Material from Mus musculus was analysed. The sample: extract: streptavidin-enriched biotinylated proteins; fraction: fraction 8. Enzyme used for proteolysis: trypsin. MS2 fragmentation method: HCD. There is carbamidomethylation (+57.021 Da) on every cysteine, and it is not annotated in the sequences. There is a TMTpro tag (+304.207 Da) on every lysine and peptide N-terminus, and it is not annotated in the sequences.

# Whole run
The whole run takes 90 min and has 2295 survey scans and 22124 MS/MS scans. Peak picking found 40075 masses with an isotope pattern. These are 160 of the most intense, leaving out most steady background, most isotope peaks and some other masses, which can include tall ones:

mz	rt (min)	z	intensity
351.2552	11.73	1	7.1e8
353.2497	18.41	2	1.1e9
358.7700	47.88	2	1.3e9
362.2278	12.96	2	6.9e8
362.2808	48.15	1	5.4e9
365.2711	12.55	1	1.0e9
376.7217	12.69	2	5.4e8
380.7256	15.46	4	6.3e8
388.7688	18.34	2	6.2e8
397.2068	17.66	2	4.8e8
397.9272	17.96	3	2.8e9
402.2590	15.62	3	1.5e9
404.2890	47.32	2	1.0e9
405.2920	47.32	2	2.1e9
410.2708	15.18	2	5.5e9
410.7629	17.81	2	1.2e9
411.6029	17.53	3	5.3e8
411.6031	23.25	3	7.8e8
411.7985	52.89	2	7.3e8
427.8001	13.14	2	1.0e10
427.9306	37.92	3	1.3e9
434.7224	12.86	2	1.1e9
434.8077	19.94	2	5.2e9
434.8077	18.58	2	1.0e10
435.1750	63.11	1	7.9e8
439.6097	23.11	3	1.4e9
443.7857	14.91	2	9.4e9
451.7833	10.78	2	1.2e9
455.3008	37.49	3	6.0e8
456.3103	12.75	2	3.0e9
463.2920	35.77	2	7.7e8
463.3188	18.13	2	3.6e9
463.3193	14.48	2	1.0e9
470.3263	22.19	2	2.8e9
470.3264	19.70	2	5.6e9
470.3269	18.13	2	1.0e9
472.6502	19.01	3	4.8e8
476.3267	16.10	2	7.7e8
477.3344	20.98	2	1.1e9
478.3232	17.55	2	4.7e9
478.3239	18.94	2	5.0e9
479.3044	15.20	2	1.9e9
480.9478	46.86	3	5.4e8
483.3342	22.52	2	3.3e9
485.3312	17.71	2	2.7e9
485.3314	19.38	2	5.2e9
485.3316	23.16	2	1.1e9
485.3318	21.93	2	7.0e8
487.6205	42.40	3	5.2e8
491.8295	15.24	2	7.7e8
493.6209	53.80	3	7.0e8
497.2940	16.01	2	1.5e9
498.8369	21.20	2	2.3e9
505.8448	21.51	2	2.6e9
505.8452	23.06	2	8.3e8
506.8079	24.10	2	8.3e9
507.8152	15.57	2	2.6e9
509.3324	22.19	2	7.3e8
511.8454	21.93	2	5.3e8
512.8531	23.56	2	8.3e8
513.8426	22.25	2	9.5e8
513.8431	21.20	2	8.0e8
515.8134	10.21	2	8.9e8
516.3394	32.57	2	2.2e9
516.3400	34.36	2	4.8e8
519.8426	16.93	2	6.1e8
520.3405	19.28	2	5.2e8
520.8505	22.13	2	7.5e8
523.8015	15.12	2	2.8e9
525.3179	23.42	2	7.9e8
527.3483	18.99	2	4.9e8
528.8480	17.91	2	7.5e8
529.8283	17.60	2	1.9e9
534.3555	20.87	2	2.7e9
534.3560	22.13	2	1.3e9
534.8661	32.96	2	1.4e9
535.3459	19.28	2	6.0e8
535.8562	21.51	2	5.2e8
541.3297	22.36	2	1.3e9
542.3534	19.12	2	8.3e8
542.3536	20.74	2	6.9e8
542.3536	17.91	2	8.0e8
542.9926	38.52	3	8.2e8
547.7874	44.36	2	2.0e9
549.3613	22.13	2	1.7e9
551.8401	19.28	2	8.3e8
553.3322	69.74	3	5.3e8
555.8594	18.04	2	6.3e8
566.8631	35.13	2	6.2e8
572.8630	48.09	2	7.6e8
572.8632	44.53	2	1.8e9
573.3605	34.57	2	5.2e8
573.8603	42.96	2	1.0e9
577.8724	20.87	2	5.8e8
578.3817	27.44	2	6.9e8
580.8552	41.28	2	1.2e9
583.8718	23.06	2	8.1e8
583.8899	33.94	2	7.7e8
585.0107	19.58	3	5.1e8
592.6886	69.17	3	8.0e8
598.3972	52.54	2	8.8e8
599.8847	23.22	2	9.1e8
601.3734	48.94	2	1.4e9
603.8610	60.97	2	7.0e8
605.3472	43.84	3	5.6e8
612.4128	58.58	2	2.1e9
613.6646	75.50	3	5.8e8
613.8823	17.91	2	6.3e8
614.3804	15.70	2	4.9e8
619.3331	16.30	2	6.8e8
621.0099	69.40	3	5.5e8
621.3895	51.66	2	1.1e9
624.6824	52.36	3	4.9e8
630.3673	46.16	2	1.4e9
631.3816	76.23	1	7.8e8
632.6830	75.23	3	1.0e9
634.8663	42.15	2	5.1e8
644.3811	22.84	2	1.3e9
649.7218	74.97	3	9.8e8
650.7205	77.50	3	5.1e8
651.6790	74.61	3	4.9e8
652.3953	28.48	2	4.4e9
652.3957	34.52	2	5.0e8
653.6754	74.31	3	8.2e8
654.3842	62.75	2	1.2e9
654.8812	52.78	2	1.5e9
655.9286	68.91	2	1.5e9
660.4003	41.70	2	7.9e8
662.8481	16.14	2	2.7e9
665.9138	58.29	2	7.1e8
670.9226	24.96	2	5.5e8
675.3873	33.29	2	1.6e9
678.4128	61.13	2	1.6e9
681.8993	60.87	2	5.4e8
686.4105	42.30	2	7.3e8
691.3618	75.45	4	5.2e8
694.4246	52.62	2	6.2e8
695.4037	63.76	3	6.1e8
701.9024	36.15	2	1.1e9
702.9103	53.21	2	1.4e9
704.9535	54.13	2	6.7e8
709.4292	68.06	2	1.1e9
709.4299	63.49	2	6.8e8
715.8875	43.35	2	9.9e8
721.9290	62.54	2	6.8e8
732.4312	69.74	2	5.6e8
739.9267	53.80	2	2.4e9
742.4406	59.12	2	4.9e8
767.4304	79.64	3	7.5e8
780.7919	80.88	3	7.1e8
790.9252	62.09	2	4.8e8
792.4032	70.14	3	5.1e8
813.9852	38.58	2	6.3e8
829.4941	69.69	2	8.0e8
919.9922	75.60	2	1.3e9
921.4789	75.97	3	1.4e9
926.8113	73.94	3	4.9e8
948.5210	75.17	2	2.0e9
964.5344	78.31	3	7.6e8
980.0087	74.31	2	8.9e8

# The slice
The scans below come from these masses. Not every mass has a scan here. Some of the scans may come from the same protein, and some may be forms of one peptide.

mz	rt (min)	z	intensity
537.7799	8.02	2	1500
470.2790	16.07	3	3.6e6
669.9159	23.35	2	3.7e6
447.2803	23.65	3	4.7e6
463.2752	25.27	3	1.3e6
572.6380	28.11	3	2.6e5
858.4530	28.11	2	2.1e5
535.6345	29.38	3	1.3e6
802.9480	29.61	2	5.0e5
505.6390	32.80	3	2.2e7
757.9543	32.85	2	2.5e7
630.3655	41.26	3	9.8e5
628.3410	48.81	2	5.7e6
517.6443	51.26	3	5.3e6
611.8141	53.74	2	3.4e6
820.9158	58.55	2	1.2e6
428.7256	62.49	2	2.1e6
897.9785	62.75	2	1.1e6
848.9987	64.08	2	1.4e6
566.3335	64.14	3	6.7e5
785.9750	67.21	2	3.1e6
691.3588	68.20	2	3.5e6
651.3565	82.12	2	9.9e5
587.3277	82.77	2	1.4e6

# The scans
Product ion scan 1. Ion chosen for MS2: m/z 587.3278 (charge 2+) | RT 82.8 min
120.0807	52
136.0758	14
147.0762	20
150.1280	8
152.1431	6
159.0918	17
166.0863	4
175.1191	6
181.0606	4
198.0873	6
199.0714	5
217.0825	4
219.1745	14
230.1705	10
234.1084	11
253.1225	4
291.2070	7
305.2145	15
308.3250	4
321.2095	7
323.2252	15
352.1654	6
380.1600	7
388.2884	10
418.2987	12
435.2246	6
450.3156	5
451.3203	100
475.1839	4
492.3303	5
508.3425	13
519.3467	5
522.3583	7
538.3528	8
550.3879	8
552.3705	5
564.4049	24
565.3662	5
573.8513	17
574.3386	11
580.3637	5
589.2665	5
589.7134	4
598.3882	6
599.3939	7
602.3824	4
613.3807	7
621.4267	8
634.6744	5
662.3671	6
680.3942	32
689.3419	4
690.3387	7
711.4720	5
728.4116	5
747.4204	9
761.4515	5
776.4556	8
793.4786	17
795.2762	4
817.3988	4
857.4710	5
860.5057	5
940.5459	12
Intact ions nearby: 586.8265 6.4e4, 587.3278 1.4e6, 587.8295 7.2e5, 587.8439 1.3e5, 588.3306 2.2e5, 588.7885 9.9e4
What each peak is:
147.0762: y1 +Q
234.1084: y2 +S
418.2987: b1 +L
565.3662: b2 +F
680.3942: b3 +D
793.4786: b4 +I
940.5459: b5 +F
217.0825: y2-NH3
120.0807: imm F
305.2145: whole tag
Putative IDs:
- LFDIFSQ, probability 98%
Protein: Vacuolar protein sorting-associated protein 35 (Vps35, Q9EQH3)

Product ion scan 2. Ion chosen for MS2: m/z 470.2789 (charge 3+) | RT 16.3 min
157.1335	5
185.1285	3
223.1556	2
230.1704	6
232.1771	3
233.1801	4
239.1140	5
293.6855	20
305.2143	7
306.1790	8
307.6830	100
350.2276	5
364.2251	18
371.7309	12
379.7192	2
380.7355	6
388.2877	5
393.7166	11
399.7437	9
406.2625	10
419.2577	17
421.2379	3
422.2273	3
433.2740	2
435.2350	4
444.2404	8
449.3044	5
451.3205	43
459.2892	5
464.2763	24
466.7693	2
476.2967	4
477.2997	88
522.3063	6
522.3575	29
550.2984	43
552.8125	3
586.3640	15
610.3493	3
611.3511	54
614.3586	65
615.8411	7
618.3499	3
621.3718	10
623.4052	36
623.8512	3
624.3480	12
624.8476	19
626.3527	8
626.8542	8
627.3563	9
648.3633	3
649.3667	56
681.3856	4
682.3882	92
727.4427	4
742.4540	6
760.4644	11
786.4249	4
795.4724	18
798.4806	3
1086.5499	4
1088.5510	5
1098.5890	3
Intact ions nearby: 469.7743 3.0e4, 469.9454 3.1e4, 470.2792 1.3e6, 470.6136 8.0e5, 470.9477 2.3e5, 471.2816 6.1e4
What each peak is:
451.3205: y1 +K
522.3575: y2 +A
623.4052: y3 +T
760.4644: y4 +H
380.7355: y4^2
419.2577: b1 +N
550.2984: b2 +M
649.3667: b3 +V
786.4249: b4 +H
393.7166: b4^2
444.2404: b5^2 +T
742.4540: y4-H2O
371.7309: y4-H2O^2
435.2350: b5-H2O^2
522.3063: a2
621.3718: a3
464.2763: parent-H2O^3
305.2143: whole tag
Putative IDs:
- NMVHTAK, probability 99%
Protein: Rab3 GTPase-activating protein catalytic subunit (Rab3gap1, Q80UJ7)

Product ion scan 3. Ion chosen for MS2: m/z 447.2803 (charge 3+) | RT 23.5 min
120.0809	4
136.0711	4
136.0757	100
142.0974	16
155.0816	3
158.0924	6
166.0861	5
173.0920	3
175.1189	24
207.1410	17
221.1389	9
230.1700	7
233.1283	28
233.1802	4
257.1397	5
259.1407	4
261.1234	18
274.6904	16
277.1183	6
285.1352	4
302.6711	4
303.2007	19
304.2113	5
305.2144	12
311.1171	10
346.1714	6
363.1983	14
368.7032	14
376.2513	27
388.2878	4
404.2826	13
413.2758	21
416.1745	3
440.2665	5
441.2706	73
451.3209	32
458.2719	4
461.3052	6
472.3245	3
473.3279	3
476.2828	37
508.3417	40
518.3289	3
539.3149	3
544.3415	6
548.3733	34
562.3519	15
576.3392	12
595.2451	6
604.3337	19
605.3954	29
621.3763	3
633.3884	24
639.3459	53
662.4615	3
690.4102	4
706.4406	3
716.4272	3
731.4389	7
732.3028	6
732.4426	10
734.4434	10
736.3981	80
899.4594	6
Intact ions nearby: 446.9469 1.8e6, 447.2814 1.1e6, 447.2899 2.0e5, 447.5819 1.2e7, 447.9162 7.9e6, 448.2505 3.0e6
What each peak is:
451.3209: y1 +K
508.3417: y2 +G
605.3954: y3 +P
303.2007: y3^2
706.4406: y4 +T
404.2826: b1 +V
461.3052: b2 +G
562.3519: b3 +T
633.3884: b4 +A
734.4434: b5 +T
544.3415: b3-H2O
716.4272: b5-H2O
441.2706: parent-NH3^3
305.2144: whole tag
Putative IDs:
- VGTATPGK selected as M+1, probability 99%
Protein: 1,4-alpha-glucan-branching enzyme (Gbe1, Q9D6Y9)

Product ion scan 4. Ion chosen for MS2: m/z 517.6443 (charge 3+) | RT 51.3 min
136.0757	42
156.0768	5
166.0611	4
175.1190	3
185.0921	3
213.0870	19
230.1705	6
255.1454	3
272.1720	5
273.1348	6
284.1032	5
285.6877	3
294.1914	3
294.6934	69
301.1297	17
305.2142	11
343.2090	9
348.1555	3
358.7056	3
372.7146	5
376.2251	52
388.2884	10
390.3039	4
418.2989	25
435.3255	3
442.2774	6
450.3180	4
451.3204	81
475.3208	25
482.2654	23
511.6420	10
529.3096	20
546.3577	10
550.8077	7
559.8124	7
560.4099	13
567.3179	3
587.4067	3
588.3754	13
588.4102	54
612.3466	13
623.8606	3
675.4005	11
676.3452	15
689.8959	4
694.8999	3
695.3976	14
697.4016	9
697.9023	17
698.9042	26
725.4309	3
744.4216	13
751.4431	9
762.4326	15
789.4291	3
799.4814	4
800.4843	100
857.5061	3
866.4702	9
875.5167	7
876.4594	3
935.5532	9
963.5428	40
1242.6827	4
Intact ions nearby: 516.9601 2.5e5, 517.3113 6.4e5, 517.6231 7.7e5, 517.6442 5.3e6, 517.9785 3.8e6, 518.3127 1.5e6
What each peak is:
451.3204: y1 +K
588.3754: y2 +H
294.6934: y2^2
751.4431: y3 +Y
376.2251: y3^2
866.4702: y4 +D
482.2654: y5^2 +P
567.3179: y7^2 +GL
418.2989: b1 +L
475.3208: b2 +G
588.4102: b3 +L
800.4843: b5 +PD
963.5428: b6 +Y
550.8077: b7^2 +H
390.3039: a1
560.4099: a3
935.5532: a6
511.6420: parent-H2O^3
185.0921: internal PD-CO
213.0870: internal PD
273.1348: internal YH-CO
301.1297: internal YH
136.0757: imm Y
305.2142: whole tag
Putative IDs:
- LGLPDYHK, probability 99%
Protein: Bromodomain-containing protein 2 (Brd2, Q7JJ13)
Another precursor seems to contribute: LQESLM[+15.9949]SVAPR/3 at m/z 517.62, with y1 175.1190, y2 272.1720, y3 343.2090, y4 442.2774, y5 529.3096, b2 546.3577, b3 675.4005, y6 676.3452, b4 762.4326, y7 789.4291, b5 875.5167, y8 876.4594

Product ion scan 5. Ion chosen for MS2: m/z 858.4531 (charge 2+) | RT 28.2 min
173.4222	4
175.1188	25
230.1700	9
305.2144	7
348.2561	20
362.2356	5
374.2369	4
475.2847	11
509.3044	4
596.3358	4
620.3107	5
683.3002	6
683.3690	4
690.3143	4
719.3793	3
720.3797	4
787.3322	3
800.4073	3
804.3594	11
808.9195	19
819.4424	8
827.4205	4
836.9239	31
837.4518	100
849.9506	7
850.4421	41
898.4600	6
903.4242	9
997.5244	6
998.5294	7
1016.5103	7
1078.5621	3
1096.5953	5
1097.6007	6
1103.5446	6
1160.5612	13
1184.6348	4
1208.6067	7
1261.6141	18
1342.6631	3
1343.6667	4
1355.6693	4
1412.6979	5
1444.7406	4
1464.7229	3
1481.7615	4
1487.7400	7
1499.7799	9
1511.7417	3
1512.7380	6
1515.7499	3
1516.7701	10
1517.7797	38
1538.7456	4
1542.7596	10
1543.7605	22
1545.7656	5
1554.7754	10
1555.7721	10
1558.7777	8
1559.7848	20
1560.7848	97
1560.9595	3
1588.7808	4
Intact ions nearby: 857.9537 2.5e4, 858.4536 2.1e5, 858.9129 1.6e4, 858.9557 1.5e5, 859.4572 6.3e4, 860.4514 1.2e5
What each peak is:
175.1188: y1 +R
362.2356: b1 +G
509.3044: b2 +F
596.3358: b3 +S
683.3690: b4 +S
827.4205: b6 +GS
898.4600: b7 +A
997.5244: b8 +V
1096.5953: b9 +V
305.2144: whole tag
998.5294: b8 iso1
1097.6007: b9 iso1
Putative IDs:
- GFSSGSAVVSGGSRR selected as M+1, probability 85%
Protein: Keratin, type II cytoskeletal 2 epidermal (KRT2, P35908, Homo sapiens) (or a close relative), a common contaminant

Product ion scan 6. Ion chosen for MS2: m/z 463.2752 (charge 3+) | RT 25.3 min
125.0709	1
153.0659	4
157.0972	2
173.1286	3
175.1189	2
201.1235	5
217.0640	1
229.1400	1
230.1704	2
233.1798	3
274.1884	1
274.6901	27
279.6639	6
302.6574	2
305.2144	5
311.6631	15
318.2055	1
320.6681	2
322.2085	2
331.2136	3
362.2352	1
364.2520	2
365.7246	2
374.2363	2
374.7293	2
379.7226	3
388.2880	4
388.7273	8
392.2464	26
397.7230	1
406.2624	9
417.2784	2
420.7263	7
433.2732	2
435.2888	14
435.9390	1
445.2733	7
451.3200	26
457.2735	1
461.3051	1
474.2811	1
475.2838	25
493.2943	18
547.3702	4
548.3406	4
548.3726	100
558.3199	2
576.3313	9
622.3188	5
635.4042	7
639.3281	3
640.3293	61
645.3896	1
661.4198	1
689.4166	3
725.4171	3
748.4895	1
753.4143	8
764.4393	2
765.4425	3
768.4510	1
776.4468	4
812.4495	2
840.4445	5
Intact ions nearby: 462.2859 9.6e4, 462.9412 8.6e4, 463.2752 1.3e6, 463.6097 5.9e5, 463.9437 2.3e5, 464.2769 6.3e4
What each peak is:
451.3200: y1 +K
548.3726: y2 +P
274.6901: y2^2
635.4042: y3 +S
318.2055: y3^2
748.4895: y4 +L
406.2624: b1 +T
493.2943: b2 +S
640.3293: b3 +M[+15.9949]
753.4143: b4 +L
840.4445: b5 +S
475.2838: b2-H2O
576.3313: b3-CH4SO
622.3188: b3-H2O
689.4166: b4-CH4SO
776.4468: b5-CH4SO
725.4171: a4
812.4495: a5
457.2735: parent-H2O^3
173.1286: internal LS-CO
201.1235: internal LS
305.2144: whole tag
Putative IDs:
- TSM[+15.9949]LSPK, probability 99%
Protein: Vacuolar protein sorting-associated protein 35 (Vps35, Q9EQH3)

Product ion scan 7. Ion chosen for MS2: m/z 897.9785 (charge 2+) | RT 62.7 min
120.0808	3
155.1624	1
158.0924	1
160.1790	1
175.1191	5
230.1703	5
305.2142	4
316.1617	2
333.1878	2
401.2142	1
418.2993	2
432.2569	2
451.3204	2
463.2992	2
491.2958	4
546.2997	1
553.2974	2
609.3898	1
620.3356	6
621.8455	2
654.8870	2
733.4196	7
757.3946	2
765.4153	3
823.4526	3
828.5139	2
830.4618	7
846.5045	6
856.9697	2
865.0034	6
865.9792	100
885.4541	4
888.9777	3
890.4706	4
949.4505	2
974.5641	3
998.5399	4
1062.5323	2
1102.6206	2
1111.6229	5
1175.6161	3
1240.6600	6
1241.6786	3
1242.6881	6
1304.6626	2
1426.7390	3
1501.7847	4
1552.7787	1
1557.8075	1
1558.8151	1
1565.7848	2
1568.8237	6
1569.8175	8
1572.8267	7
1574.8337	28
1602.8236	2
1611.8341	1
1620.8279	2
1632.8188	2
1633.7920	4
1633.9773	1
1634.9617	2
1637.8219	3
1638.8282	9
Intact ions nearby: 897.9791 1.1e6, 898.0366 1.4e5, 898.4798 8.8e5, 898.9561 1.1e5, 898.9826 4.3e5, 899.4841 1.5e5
What each peak is:
175.1191: y1 +R
333.1878: y3 +GT
432.2569: y4 +V
546.2997: y5 +N
949.4505: y8 +QQM[+15.9949]
1062.5323: y9 +L
1175.6161: y10 +L
1304.6626: y11 +E
491.2958: b1 +W
620.3356: b2 +E
733.4196: b3 +L
846.5045: b4 +L
974.5641: b5 +Q
1102.6206: b6 +Q
1620.8279: b11
158.0924: y1-NH3
316.1617: y3-NH3
757.3946: y7-CH4SO
885.4541: y8-CH4SO
998.5399: y9-CH4SO
1111.6229: y10-CH4SO
1240.6600: y11-CH4SO
1501.7847: b10-H2O
1602.8236: b11-H2O
463.2992: a1
865.9792: parent-CH4SO^2
888.9777: parent-H2O^2
305.2142: whole tag
Putative IDs:
- WELLQQM[+15.9949]NVGTR, probability 99%
Protein: Keratin, type II cytoskeletal 2 epidermal (KRT2, P35908, Homo sapiens) (or a close relative), a common contaminant

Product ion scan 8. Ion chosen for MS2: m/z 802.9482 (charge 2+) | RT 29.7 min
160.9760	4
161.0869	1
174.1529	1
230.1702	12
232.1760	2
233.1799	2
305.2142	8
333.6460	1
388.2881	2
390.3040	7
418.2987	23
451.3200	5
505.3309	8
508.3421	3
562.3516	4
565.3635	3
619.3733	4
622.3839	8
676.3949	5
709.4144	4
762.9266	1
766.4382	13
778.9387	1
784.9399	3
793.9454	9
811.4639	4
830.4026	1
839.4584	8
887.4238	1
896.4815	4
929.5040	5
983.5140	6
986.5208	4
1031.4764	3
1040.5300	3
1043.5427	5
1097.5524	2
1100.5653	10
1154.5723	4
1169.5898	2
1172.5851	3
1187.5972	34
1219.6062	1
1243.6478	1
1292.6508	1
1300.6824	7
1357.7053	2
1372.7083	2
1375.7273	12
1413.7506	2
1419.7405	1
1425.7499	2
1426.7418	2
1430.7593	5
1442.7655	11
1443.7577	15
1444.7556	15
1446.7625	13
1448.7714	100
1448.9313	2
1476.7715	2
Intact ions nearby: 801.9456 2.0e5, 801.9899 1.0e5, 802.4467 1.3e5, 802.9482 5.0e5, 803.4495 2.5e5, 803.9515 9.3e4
What each peak is:
451.3200: y1 +K
508.3421: y2 +G
565.3635: y3 +G
622.3839: y4 +G
709.4144: y5 +S
766.4382: y6 +G
929.5040: y7 +Y
986.5208: y8 +G
1043.5427: y9 +G
1100.5653: y10 +G
1187.5972: y11 +S
418.2987: b1 +I
505.3309: b2 +S
562.3516: b3 +G
619.3733: b4 +G
676.3949: b5 +G
839.4584: b6 +Y
896.4815: b7 +G
983.5140: b8 +S
1040.5300: b9 +G
1097.5524: b10 +G
1154.5723: b11 +G
1169.5898: y11-H2O
390.3040: a1
811.4639: a6
793.9454: parent-H2O^2
305.2142: whole tag
Putative IDs:
- ISGGGYGSGGGK, probability 99%
Protein: Keratin, type II cytoskeletal 2 epidermal (KRT2, P35908, Homo sapiens) (or a close relative), a common contaminant

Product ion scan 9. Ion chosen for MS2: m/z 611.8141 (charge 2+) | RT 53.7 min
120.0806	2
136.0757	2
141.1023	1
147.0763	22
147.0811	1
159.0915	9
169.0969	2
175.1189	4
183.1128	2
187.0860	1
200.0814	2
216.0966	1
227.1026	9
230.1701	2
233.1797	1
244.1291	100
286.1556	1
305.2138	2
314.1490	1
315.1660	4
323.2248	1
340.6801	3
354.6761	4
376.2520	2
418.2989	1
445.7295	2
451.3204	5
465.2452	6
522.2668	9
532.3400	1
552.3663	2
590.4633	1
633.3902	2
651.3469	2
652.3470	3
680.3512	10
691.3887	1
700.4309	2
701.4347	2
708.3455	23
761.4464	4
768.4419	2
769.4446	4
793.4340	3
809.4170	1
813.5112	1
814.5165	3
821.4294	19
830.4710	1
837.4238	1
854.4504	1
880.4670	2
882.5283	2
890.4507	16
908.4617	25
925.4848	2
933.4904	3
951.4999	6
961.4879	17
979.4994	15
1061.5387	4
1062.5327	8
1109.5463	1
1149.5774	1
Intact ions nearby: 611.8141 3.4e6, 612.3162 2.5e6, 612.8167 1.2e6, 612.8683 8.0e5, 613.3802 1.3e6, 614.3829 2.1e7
What each peak is:
147.0763: y1 +Q
244.1291: y2 +P
315.1660: y3 +A
465.2452: b1 +C
522.2668: b2 +G
708.3455: b3 +W
821.4294: b4 +L
908.4617: b5 +S
979.4994: b6 +A
227.1026: y2-NH3
890.4507: b5-H2O
961.4879: b6-H2O
680.3512: a3
793.4340: a4
880.4670: a5
951.4999: a6
141.1023: internal AP-CO
169.0969: internal AP
159.0915: imm W
305.2138: whole tag
Putative IDs:
- CGWLSAPQ, probability 99%
Protein: 1,4-alpha-glucan-branching enzyme (Gbe1, Q9D6Y9)

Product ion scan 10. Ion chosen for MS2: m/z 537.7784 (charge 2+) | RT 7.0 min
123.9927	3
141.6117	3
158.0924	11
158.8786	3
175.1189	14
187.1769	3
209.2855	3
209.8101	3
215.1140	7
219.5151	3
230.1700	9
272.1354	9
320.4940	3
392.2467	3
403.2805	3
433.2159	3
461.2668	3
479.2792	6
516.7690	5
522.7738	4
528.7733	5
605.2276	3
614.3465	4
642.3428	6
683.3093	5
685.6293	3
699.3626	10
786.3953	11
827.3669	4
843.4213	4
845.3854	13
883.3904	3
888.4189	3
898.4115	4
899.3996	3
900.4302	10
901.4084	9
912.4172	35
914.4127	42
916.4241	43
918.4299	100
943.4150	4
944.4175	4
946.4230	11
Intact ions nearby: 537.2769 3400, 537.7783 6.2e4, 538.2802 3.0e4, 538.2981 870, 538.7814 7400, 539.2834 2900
What each peak is:
175.1189: y1 +R
433.2159: y5
683.3093: y7 +SY
392.2467: b1 +S
479.2792: b2 +S
642.3428: b3 +Y
699.3626: b4 +G
786.3953: b5 +S
843.4213: b6 +G
900.4302: b7 +G
158.0924: y1-NH3
215.1140: y2-NH3
272.1354: y3-NH3
461.2668: b2-H2O
614.3465: a3
528.7733: parent-H2O^2
Putative IDs:
- SSYGSGGR, probability 99%
Protein: Keratin, type II cytoskeletal 2 epidermal (KRT2, P35908, Homo sapiens) (or a close relative), a common contaminant

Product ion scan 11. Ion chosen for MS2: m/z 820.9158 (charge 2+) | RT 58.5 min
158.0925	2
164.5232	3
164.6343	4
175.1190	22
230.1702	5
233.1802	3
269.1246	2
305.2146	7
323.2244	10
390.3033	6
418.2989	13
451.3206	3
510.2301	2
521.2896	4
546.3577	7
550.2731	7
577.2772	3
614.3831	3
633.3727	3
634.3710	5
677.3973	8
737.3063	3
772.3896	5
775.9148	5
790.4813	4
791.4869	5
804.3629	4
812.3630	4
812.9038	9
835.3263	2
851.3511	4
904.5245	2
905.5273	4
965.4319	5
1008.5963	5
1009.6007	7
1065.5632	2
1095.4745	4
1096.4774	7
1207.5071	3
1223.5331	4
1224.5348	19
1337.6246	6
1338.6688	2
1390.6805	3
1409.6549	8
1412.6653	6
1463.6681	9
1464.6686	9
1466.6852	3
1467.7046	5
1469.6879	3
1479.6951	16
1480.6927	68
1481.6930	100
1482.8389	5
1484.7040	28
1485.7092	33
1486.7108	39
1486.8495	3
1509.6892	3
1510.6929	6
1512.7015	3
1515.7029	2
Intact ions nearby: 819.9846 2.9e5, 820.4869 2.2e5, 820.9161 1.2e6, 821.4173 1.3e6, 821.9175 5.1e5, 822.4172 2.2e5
What each peak is:
175.1190: y1 +R
577.2772: y4 +CIE
737.3063: y5 +C
851.3511: y6 +N
1095.4745: y8 +ML
1223.5331: y9 +Q
418.2989: b1 +L
546.3577: b2 +Q
677.3973: b3 +M
790.4813: b4 +L
904.5245: b5 +N
158.0925: y1-NH3
390.3033: a1
305.2146: whole tag
Putative IDs:
- LQMLNCCIER, probability 90%
Protein: Rab3 GTPase-activating protein catalytic subunit (Rab3gap1, Q80UJ7)

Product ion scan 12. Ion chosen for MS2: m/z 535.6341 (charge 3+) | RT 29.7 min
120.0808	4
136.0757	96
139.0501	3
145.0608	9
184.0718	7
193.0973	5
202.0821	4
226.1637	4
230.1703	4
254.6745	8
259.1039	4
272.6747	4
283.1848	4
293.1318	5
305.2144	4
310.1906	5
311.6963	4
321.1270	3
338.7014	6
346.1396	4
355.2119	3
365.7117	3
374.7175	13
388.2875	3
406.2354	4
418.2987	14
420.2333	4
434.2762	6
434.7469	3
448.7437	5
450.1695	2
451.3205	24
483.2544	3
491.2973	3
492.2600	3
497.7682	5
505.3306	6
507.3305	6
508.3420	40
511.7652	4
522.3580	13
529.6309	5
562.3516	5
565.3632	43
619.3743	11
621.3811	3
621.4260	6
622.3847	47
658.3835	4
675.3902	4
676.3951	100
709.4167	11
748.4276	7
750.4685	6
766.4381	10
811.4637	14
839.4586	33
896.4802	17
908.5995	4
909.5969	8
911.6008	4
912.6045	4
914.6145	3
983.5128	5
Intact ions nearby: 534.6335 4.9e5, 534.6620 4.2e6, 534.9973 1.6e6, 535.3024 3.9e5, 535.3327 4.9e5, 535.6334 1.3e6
The same neutral mass as scan 8, in a different charge state and at about the same time. Recurring here: scan 8's b7, b8, y1, y2, y3, y4, y5 and y6.
What each peak is:
451.3205: y1 +K
226.1637: y1^2
508.3420: y2 +G
254.6745: y2^2
565.3632: y3 +G
283.1848: y3^2
622.3847: y4 +G
311.6963: y4^2
709.4167: y5 +S
355.2119: y5^2
766.4381: y6 +G
418.2987: b1 +I
505.3306: b2 +S
562.3516: b3 +G
619.3743: b4 +G
676.3951: b5 +G
839.4586: b6 +Y
896.4802: b7 +G
983.5128: b8 +S
748.4276: y6-H2O
374.7175: y6-H2O^2
658.3835: b5-H2O
811.4637: a6
529.6309: parent-H2O^3
145.0608: internal SG
184.0718: internal SGG-H2O
202.0821: internal SGG
259.1039: internal SGGG
136.0757: imm Y
305.2144: whole tag
Putative IDs:
- ISGGGYGSGGGK, probability 99%
Protein: Keratin, type II cytoskeletal 2 epidermal (KRT2, P35908, Homo sapiens) (or a close relative), a common contaminant

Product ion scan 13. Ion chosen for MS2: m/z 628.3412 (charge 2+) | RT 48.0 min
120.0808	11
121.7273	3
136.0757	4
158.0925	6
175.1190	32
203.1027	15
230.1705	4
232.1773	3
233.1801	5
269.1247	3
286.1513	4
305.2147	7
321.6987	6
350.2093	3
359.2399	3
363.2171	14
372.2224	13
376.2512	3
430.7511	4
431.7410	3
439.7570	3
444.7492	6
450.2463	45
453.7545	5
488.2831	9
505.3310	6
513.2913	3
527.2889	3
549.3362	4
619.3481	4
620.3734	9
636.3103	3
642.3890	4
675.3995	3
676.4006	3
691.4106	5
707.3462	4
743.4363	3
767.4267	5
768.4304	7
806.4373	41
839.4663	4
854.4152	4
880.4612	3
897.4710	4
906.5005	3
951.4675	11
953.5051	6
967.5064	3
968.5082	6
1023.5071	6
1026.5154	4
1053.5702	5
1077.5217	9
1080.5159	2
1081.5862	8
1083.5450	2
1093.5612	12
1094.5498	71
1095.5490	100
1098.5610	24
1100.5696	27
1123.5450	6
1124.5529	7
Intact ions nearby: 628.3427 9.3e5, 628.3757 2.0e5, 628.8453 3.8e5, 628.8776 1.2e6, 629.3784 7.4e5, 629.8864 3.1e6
What each peak is:
175.1190: y1 +R
450.2463: y3 +FQ
636.3103: y5 +AD
707.3462: y6 +A
854.4152: y7 +F
549.3362: b2 +PF
620.3734: b3 +A
691.4106: b4 +A
806.4373: b5 +D
953.5051: b6 +F
158.0925: y1-NH3
286.1513: y2-NH3
120.0808: imm F
305.2147: whole tag
Putative IDs:
- PFAADFQR, probability 99%
Protein: 1,4-alpha-glucan-branching enzyme (Gbe1, Q9D6Y9)

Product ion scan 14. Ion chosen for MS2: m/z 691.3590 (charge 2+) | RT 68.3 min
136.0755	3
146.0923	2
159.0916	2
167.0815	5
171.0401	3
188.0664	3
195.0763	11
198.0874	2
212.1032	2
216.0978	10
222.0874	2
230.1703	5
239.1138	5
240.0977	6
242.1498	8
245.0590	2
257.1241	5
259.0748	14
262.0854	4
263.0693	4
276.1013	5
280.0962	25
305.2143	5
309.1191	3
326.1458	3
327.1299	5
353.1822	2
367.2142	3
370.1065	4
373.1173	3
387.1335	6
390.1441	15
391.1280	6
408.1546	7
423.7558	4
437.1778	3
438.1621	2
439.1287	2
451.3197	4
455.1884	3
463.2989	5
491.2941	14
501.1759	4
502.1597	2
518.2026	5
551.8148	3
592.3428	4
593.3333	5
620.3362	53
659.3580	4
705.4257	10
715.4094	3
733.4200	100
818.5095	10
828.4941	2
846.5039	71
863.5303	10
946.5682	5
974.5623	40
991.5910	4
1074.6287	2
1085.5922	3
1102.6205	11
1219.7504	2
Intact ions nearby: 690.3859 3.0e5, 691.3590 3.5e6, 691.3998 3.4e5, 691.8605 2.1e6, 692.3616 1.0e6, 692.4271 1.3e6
Relative to scan 7, this peptide measures about 413.24 Da lighter. Recurring here: scan 7's b1, b2, b3, b4, b5 and b6.
What each peak is:
280.0962: y2 +M[+15.9949]N
408.1546: y3 +Q
491.2941: b1 +W
620.3362: b2 +E
733.4200: b3 +L
846.5039: b4 +L
974.5623: b5 +Q
1102.6205: b6 +Q
216.0978: y2-CH4SO
262.0854: y2-H2O
263.0693: y2-NH3
390.1441: y3-H2O
391.1280: y3-NH3
518.2026: y4-H2O
715.4094: b3-H2O
828.4941: b4-H2O
1085.5922: b6-NH3
463.2989: a1
592.3428: a2
705.4257: a3
818.5095: a4
946.5682: a5
1074.6287: a6
659.3580: parent-CH4SO^2
242.1498: internal LQ
257.1241: internal QQ
276.1013: internal QM[+15.9949]
159.0916: imm W
305.2143: whole tag
Putative IDs:
- WELLQQM[+15.9949]N, probability 99%
Protein: Keratin, type II cytoskeletal 2 epidermal (KRT2, P35908, Homo sapiens) (or a close relative), a common contaminant

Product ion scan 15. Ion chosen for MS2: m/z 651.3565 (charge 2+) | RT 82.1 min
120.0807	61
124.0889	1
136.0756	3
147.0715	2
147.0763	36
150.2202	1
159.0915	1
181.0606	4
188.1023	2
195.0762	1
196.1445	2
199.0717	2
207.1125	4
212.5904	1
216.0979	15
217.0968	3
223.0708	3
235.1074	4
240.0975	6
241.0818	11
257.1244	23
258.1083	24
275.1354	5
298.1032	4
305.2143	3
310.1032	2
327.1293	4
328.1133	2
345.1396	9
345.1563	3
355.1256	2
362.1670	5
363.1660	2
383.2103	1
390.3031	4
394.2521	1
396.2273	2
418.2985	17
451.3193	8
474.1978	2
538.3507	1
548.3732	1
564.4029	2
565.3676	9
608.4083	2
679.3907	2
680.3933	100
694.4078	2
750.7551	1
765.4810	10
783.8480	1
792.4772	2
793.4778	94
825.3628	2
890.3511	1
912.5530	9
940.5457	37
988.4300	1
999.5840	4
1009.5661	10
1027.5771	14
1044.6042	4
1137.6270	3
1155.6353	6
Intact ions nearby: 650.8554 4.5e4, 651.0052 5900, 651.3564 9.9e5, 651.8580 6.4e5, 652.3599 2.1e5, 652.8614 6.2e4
Compared with scan 1, this peptide measures about 128.06 Da heavier. Shared peaks include that scan's b1, b2, b3, b4, b5 and y1. Moved by the same mass: that scan's y2 to 362.1670 (y3 here).
What each peak is:
147.0763: y1 +Q
275.1354: y2 +Q
362.1670: y3 +S
418.2985: b1 +L
565.3676: b2 +F
680.3933: b3 +D
793.4778: b4 +I
940.5457: b5 +F
1027.5771: b6 +S
1155.6353: b7 +Q
257.1244: y2-H2O
258.1083: y2-NH3
345.1396: y3-NH3
1009.5661: b6-H2O
1137.6270: b7-H2O
390.3031: a1
765.4810: a4
912.5530: a5
999.5840: a6
188.1023: internal SQ-CO
207.1125: internal FS-CO
216.0979: internal SQ
217.0968: internal FS-H2O
235.1074: internal FS
345.1563: internal FSQ-H2O
363.1660: internal FSQ
120.0807: imm F
305.2143: whole tag
Putative IDs:
- LFDIFSQQ, probability 99%
Protein: Vacuolar protein sorting-associated protein 35 (Vps35, Q9EQH3)

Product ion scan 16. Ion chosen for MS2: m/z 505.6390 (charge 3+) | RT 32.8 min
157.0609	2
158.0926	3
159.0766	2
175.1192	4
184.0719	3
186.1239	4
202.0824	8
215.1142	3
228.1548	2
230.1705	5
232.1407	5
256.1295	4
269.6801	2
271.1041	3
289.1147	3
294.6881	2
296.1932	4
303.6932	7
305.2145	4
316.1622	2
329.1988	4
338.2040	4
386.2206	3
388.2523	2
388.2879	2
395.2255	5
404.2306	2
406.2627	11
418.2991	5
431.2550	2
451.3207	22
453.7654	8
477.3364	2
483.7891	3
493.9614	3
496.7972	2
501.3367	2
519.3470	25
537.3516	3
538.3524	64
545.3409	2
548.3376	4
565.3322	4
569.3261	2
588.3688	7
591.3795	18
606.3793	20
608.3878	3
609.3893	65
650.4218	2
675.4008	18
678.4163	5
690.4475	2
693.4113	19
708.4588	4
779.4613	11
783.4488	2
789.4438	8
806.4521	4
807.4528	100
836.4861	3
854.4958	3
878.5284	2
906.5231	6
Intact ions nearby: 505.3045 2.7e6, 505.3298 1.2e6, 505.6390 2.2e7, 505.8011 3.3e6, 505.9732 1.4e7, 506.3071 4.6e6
What each peak is:
451.3207: y1 +K
538.3524: y2 +S
269.6801: y2^2
609.3893: y3 +A
708.4588: y4 +V
406.2627: b1 +T
519.3470: b2 +I
606.3793: b3 +S
693.4113: b4 +S
807.4528: b5 +N
906.5231: b6 +V
591.3795: y3-H2O
296.1932: y3-H2O^2
690.4475: y4-H2O
501.3367: b2-H2O
588.3688: b3-H2O
675.4008: b4-H2O
789.4438: b5-H2O
779.4613: a5
878.5284: a6
159.0766: internal AS
184.0719: internal SN-H2O
202.0824: internal SN
271.1041: internal SSN-H2O
289.1147: internal SSN
305.2145: whole tag
Putative IDs:
- TISSNVASK, probability 99%
Protein: Keratin, type II cytoskeletal 2 epidermal (KRT2, P35908, Homo sapiens) (or a close relative), a common contaminant

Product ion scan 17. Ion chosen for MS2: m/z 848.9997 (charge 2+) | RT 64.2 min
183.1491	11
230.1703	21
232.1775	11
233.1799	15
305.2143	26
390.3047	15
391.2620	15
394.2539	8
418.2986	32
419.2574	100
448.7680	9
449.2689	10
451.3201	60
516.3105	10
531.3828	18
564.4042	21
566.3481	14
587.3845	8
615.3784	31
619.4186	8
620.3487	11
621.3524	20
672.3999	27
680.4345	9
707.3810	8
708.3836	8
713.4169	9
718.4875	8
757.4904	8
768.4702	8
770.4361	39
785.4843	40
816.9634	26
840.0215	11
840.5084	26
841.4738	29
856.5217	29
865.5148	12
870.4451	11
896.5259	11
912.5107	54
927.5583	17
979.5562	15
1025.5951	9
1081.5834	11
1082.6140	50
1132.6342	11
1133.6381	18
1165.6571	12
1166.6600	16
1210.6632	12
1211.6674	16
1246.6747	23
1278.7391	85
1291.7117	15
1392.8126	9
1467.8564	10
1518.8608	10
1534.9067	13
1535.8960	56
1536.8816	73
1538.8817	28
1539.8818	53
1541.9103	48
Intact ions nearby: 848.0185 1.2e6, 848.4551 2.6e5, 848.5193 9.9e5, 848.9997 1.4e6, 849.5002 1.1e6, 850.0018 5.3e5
What each peak is:
451.3201: y1 +K
566.3481: y2 +D
713.4169: y3 +F
770.4361: y4 +G
841.4738: y5 +A
912.5107: y6 +A
1025.5951: y7 +I
1082.6140: y8 +G
1278.7391: y10 +PV
419.2574: b1 +N
516.3105: b2 +P
615.3784: b3 +V
672.3999: b4 +G
785.4843: b5 +I
856.5217: b6 +A
927.5583: b7 +A
1246.6747: b10 +GFD
391.2620: a1
587.3845: a3
757.4904: a5
305.2143: whole tag
Putative IDs:
- NPVGIAAGFDK, probability 99%
Protein: Dihydroorotate dehydrogenase (quinone), mitochondrial (Dhodh, O35435)

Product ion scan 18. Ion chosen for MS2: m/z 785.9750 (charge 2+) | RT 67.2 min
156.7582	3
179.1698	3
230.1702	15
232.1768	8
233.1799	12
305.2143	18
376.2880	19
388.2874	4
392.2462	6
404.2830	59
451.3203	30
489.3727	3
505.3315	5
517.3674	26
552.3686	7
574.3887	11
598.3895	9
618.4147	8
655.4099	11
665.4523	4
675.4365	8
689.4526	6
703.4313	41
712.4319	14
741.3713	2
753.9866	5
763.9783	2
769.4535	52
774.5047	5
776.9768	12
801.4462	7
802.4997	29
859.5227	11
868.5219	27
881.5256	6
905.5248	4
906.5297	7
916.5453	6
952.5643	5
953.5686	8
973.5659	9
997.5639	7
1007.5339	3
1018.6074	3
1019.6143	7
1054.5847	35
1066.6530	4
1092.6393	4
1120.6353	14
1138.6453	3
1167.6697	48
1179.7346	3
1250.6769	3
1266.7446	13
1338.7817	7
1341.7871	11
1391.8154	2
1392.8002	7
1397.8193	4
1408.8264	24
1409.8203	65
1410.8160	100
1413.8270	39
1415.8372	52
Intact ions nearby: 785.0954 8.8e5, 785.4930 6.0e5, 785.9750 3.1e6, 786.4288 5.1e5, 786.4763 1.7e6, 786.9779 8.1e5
What each peak is:
451.3203: y1 +K
598.3895: y2 +F
655.4099: y3 +G
712.4319: y4 +G
769.4535: y5 +G
868.5219: y6 +V
997.5639: y7 +E
1054.5847: y8 +G
1167.6697: y9 +L
404.2830: b1 +V
517.3674: b2 +L
574.3887: b3 +G
703.4313: b4 +E
802.4997: b5 +V
859.5227: b6 +G
916.5453: b7 +G
973.5659: b8 +G
1120.6353: b9 +F
376.2880: a1
489.3727: a2
675.4365: a4
774.5047: a5
1092.6393: a9
776.9768: parent-H2O^2
305.2143: whole tag
Putative IDs:
- VLGEVGGGFK, probability 99%
Protein: Complex I assembly factor ACAD9, mitochondrial (Acad9, Q8JZN5)

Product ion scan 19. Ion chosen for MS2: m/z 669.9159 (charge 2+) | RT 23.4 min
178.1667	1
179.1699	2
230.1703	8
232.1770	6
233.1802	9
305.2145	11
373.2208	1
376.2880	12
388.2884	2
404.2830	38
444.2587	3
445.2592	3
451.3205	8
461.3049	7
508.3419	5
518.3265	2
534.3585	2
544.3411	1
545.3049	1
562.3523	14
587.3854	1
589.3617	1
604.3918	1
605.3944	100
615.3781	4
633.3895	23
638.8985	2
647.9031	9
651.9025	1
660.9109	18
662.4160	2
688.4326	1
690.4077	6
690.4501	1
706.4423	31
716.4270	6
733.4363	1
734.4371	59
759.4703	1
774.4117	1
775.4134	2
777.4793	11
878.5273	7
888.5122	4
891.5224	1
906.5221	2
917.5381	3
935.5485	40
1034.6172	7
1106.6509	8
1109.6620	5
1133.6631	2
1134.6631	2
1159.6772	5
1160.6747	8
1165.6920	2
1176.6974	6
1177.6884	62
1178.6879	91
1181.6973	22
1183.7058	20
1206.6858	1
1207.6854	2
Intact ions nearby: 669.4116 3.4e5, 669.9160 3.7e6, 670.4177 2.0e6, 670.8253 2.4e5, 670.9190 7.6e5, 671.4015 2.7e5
What each peak is:
451.3205: y1 +K
508.3419: y2 +G
605.3944: y3 +P
706.4423: y4 +T
777.4793: y5 +A
878.5273: y6 +T
935.5485: y7 +G
404.2830: b1 +V
461.3049: b2 +G
562.3523: b3 +T
633.3895: b4 +A
734.4371: b5 +T
888.5122: b7 +PG
587.3854: y3-H2O
688.4326: y4-H2O
759.4703: y5-H2O
917.5381: y7-H2O
544.3411: b3-H2O
615.3781: b4-H2O
716.4270: b5-H2O
376.2880: a1
534.3585: a3
660.9109: parent-H2O^2
305.2145: whole tag
Putative IDs:
- VGTATPGK, probability 99%
Protein: 1,4-alpha-glucan-branching enzyme (Gbe1, Q9D6Y9)

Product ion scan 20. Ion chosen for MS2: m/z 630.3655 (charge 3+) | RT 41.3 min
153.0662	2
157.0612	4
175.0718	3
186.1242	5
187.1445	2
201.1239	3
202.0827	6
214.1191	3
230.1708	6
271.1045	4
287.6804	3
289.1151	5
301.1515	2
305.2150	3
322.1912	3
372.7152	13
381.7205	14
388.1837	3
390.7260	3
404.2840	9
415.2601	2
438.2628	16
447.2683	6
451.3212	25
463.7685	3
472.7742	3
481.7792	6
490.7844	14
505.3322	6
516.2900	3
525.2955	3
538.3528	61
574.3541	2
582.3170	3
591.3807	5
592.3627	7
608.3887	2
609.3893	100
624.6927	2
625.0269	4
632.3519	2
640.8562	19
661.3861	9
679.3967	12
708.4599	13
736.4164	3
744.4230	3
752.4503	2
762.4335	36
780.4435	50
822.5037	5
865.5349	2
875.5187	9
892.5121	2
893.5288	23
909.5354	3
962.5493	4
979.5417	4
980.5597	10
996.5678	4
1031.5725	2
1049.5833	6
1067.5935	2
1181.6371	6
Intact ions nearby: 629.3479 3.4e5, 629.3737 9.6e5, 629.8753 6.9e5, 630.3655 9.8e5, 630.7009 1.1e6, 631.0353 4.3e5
Against scan 16, this peptide measures about 374.18 Da heavier. The peaks in common include that scan's y1, y2, y3 and y4. Moved by the same mass: that scan's b1 to 780.4435 (b5 here), b2 to 893.5288 (b6 here), b3 to 980.5597 (b7 here), b4 to 1067.5935 (b8 here), b5 to 1181.6371 (b9 here).
What each peak is:
451.3212: y1 +K
538.3528: y2 +S
609.3893: y3 +A
708.4599: y4 +V
822.5037: y5 +N
909.5354: y6 +S
996.5678: y7 +S
404.2840: b1 +V
505.3322: b2 +T
592.3627: b3 +S
679.3967: b4 +S
780.4435: b5 +T
893.5288: b6 +I
980.5597: b7 +S
1067.5935: b8 +S
1181.6371: b9 +N
591.3807: y3-H2O
892.5121: y6-NH3
979.5417: y7-NH3
640.8562: y10-NH3^2
574.3541: b3-H2O
661.3861: b4-H2O
762.4335: b5-H2O
875.5187: b6-H2O
962.5493: b7-H2O
1049.5833: b8-H2O
752.4503: a5
865.5349: a6
624.6927: parent-NH3^3
157.0612: internal SS-H2O
175.0718: internal SS
186.1242: internal NV-CO
201.1239: internal IS
202.0827: internal SN
214.1191: internal NV
271.1045: internal SSN-H2O
289.1151: internal SSN
301.1515: internal SNV
388.1837: internal SSNV
305.2150: whole tag
625.0269: parent-NH3^3 iso1
Putative IDs:
- VTSSTISSNVASK, probability 99%
Protein: Keratin, type II cytoskeletal 2 epidermal (KRT2, P35908, Homo sapiens) (or a close relative), a common contaminant

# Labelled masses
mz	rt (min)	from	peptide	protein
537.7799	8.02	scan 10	SSYGSGGR	KRT2 of Homo sapiens (or a close relative), a contaminant
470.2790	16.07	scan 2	NMVHTAK	Rab3gap1
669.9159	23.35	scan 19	VGTATPGK	Gbe1
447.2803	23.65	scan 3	VGTATPGK selected as M+1	Gbe1
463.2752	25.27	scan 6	TSM[+15.9949]LSPK	Vps35
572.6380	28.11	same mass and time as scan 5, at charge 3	GFSSGSAVVSGGSRR selected as M+1	KRT2 of Homo sapiens (or a close relative), a contaminant
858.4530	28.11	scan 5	GFSSGSAVVSGGSRR selected as M+1	KRT2 of Homo sapiens (or a close relative), a contaminant
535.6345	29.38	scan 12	ISGGGYGSGGGK	KRT2 of Homo sapiens (or a close relative), a contaminant
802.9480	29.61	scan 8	ISGGGYGSGGGK	KRT2 of Homo sapiens (or a close relative), a contaminant
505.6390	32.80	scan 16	TISSNVASK	KRT2 of Homo sapiens (or a close relative), a contaminant
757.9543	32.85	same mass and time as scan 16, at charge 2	TISSNVASK	KRT2 of Homo sapiens (or a close relative), a contaminant
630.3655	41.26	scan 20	VTSSTISSNVASK	KRT2 of Homo sapiens (or a close relative), a contaminant
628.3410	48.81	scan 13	PFAADFQR	Gbe1
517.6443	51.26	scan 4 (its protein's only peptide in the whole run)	LGLPDYHK	Brd2 (rests on one peptide)
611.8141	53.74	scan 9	CGWLSAPQ	Gbe1
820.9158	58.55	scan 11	LQMLNCCIER	Rab3gap1
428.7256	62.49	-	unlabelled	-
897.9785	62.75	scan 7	WELLQQM[+15.9949]NVGTR	KRT2 of Homo sapiens (or a close relative), a contaminant
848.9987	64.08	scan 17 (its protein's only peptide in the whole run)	NPVGIAAGFDK	Dhodh (rests on one peptide)
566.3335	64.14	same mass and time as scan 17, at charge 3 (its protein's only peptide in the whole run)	NPVGIAAGFDK	Dhodh (rests on one peptide)
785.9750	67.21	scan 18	VLGEVGGGFK	Acad9
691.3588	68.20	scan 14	WELLQQM[+15.9949]N	KRT2 of Homo sapiens (or a close relative), a contaminant
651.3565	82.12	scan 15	LFDIFSQQ	Vps35
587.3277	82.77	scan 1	LFDIFSQ	Vps35

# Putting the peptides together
- Scans 1, 6 and 15: 3 peptides of Vacuolar protein sorting-associated protein 35 (Vps35, Q9EQH3). These scans cover residues 55-61 and 324-331 of its 796 residues.
- Scans 2 and 11: 2 peptides of Rab3 GTPase-activating protein catalytic subunit (Rab3gap1, Q80UJ7). These scans cover residues 382-388 and 516-525 of its 981 residues.
- Scans 3, 9, 13 and 19: 3 peptides of 1,4-alpha-glucan-branching enzyme (Gbe1, Q9D6Y9). These scans cover residues 40-47, 594-601 and 638-645 of its 702 residues.
- Scans 5, 7, 8, 10, 12, 14, 16 and 20: 7 peptides of Keratin, type II cytoskeletal 2 epidermal (KRT2, P35908, Homo sapiens), a common contaminant. These scans cover residues 21-35, 210-221, 503-515, 537-544 and 584-595 of its 639 residues.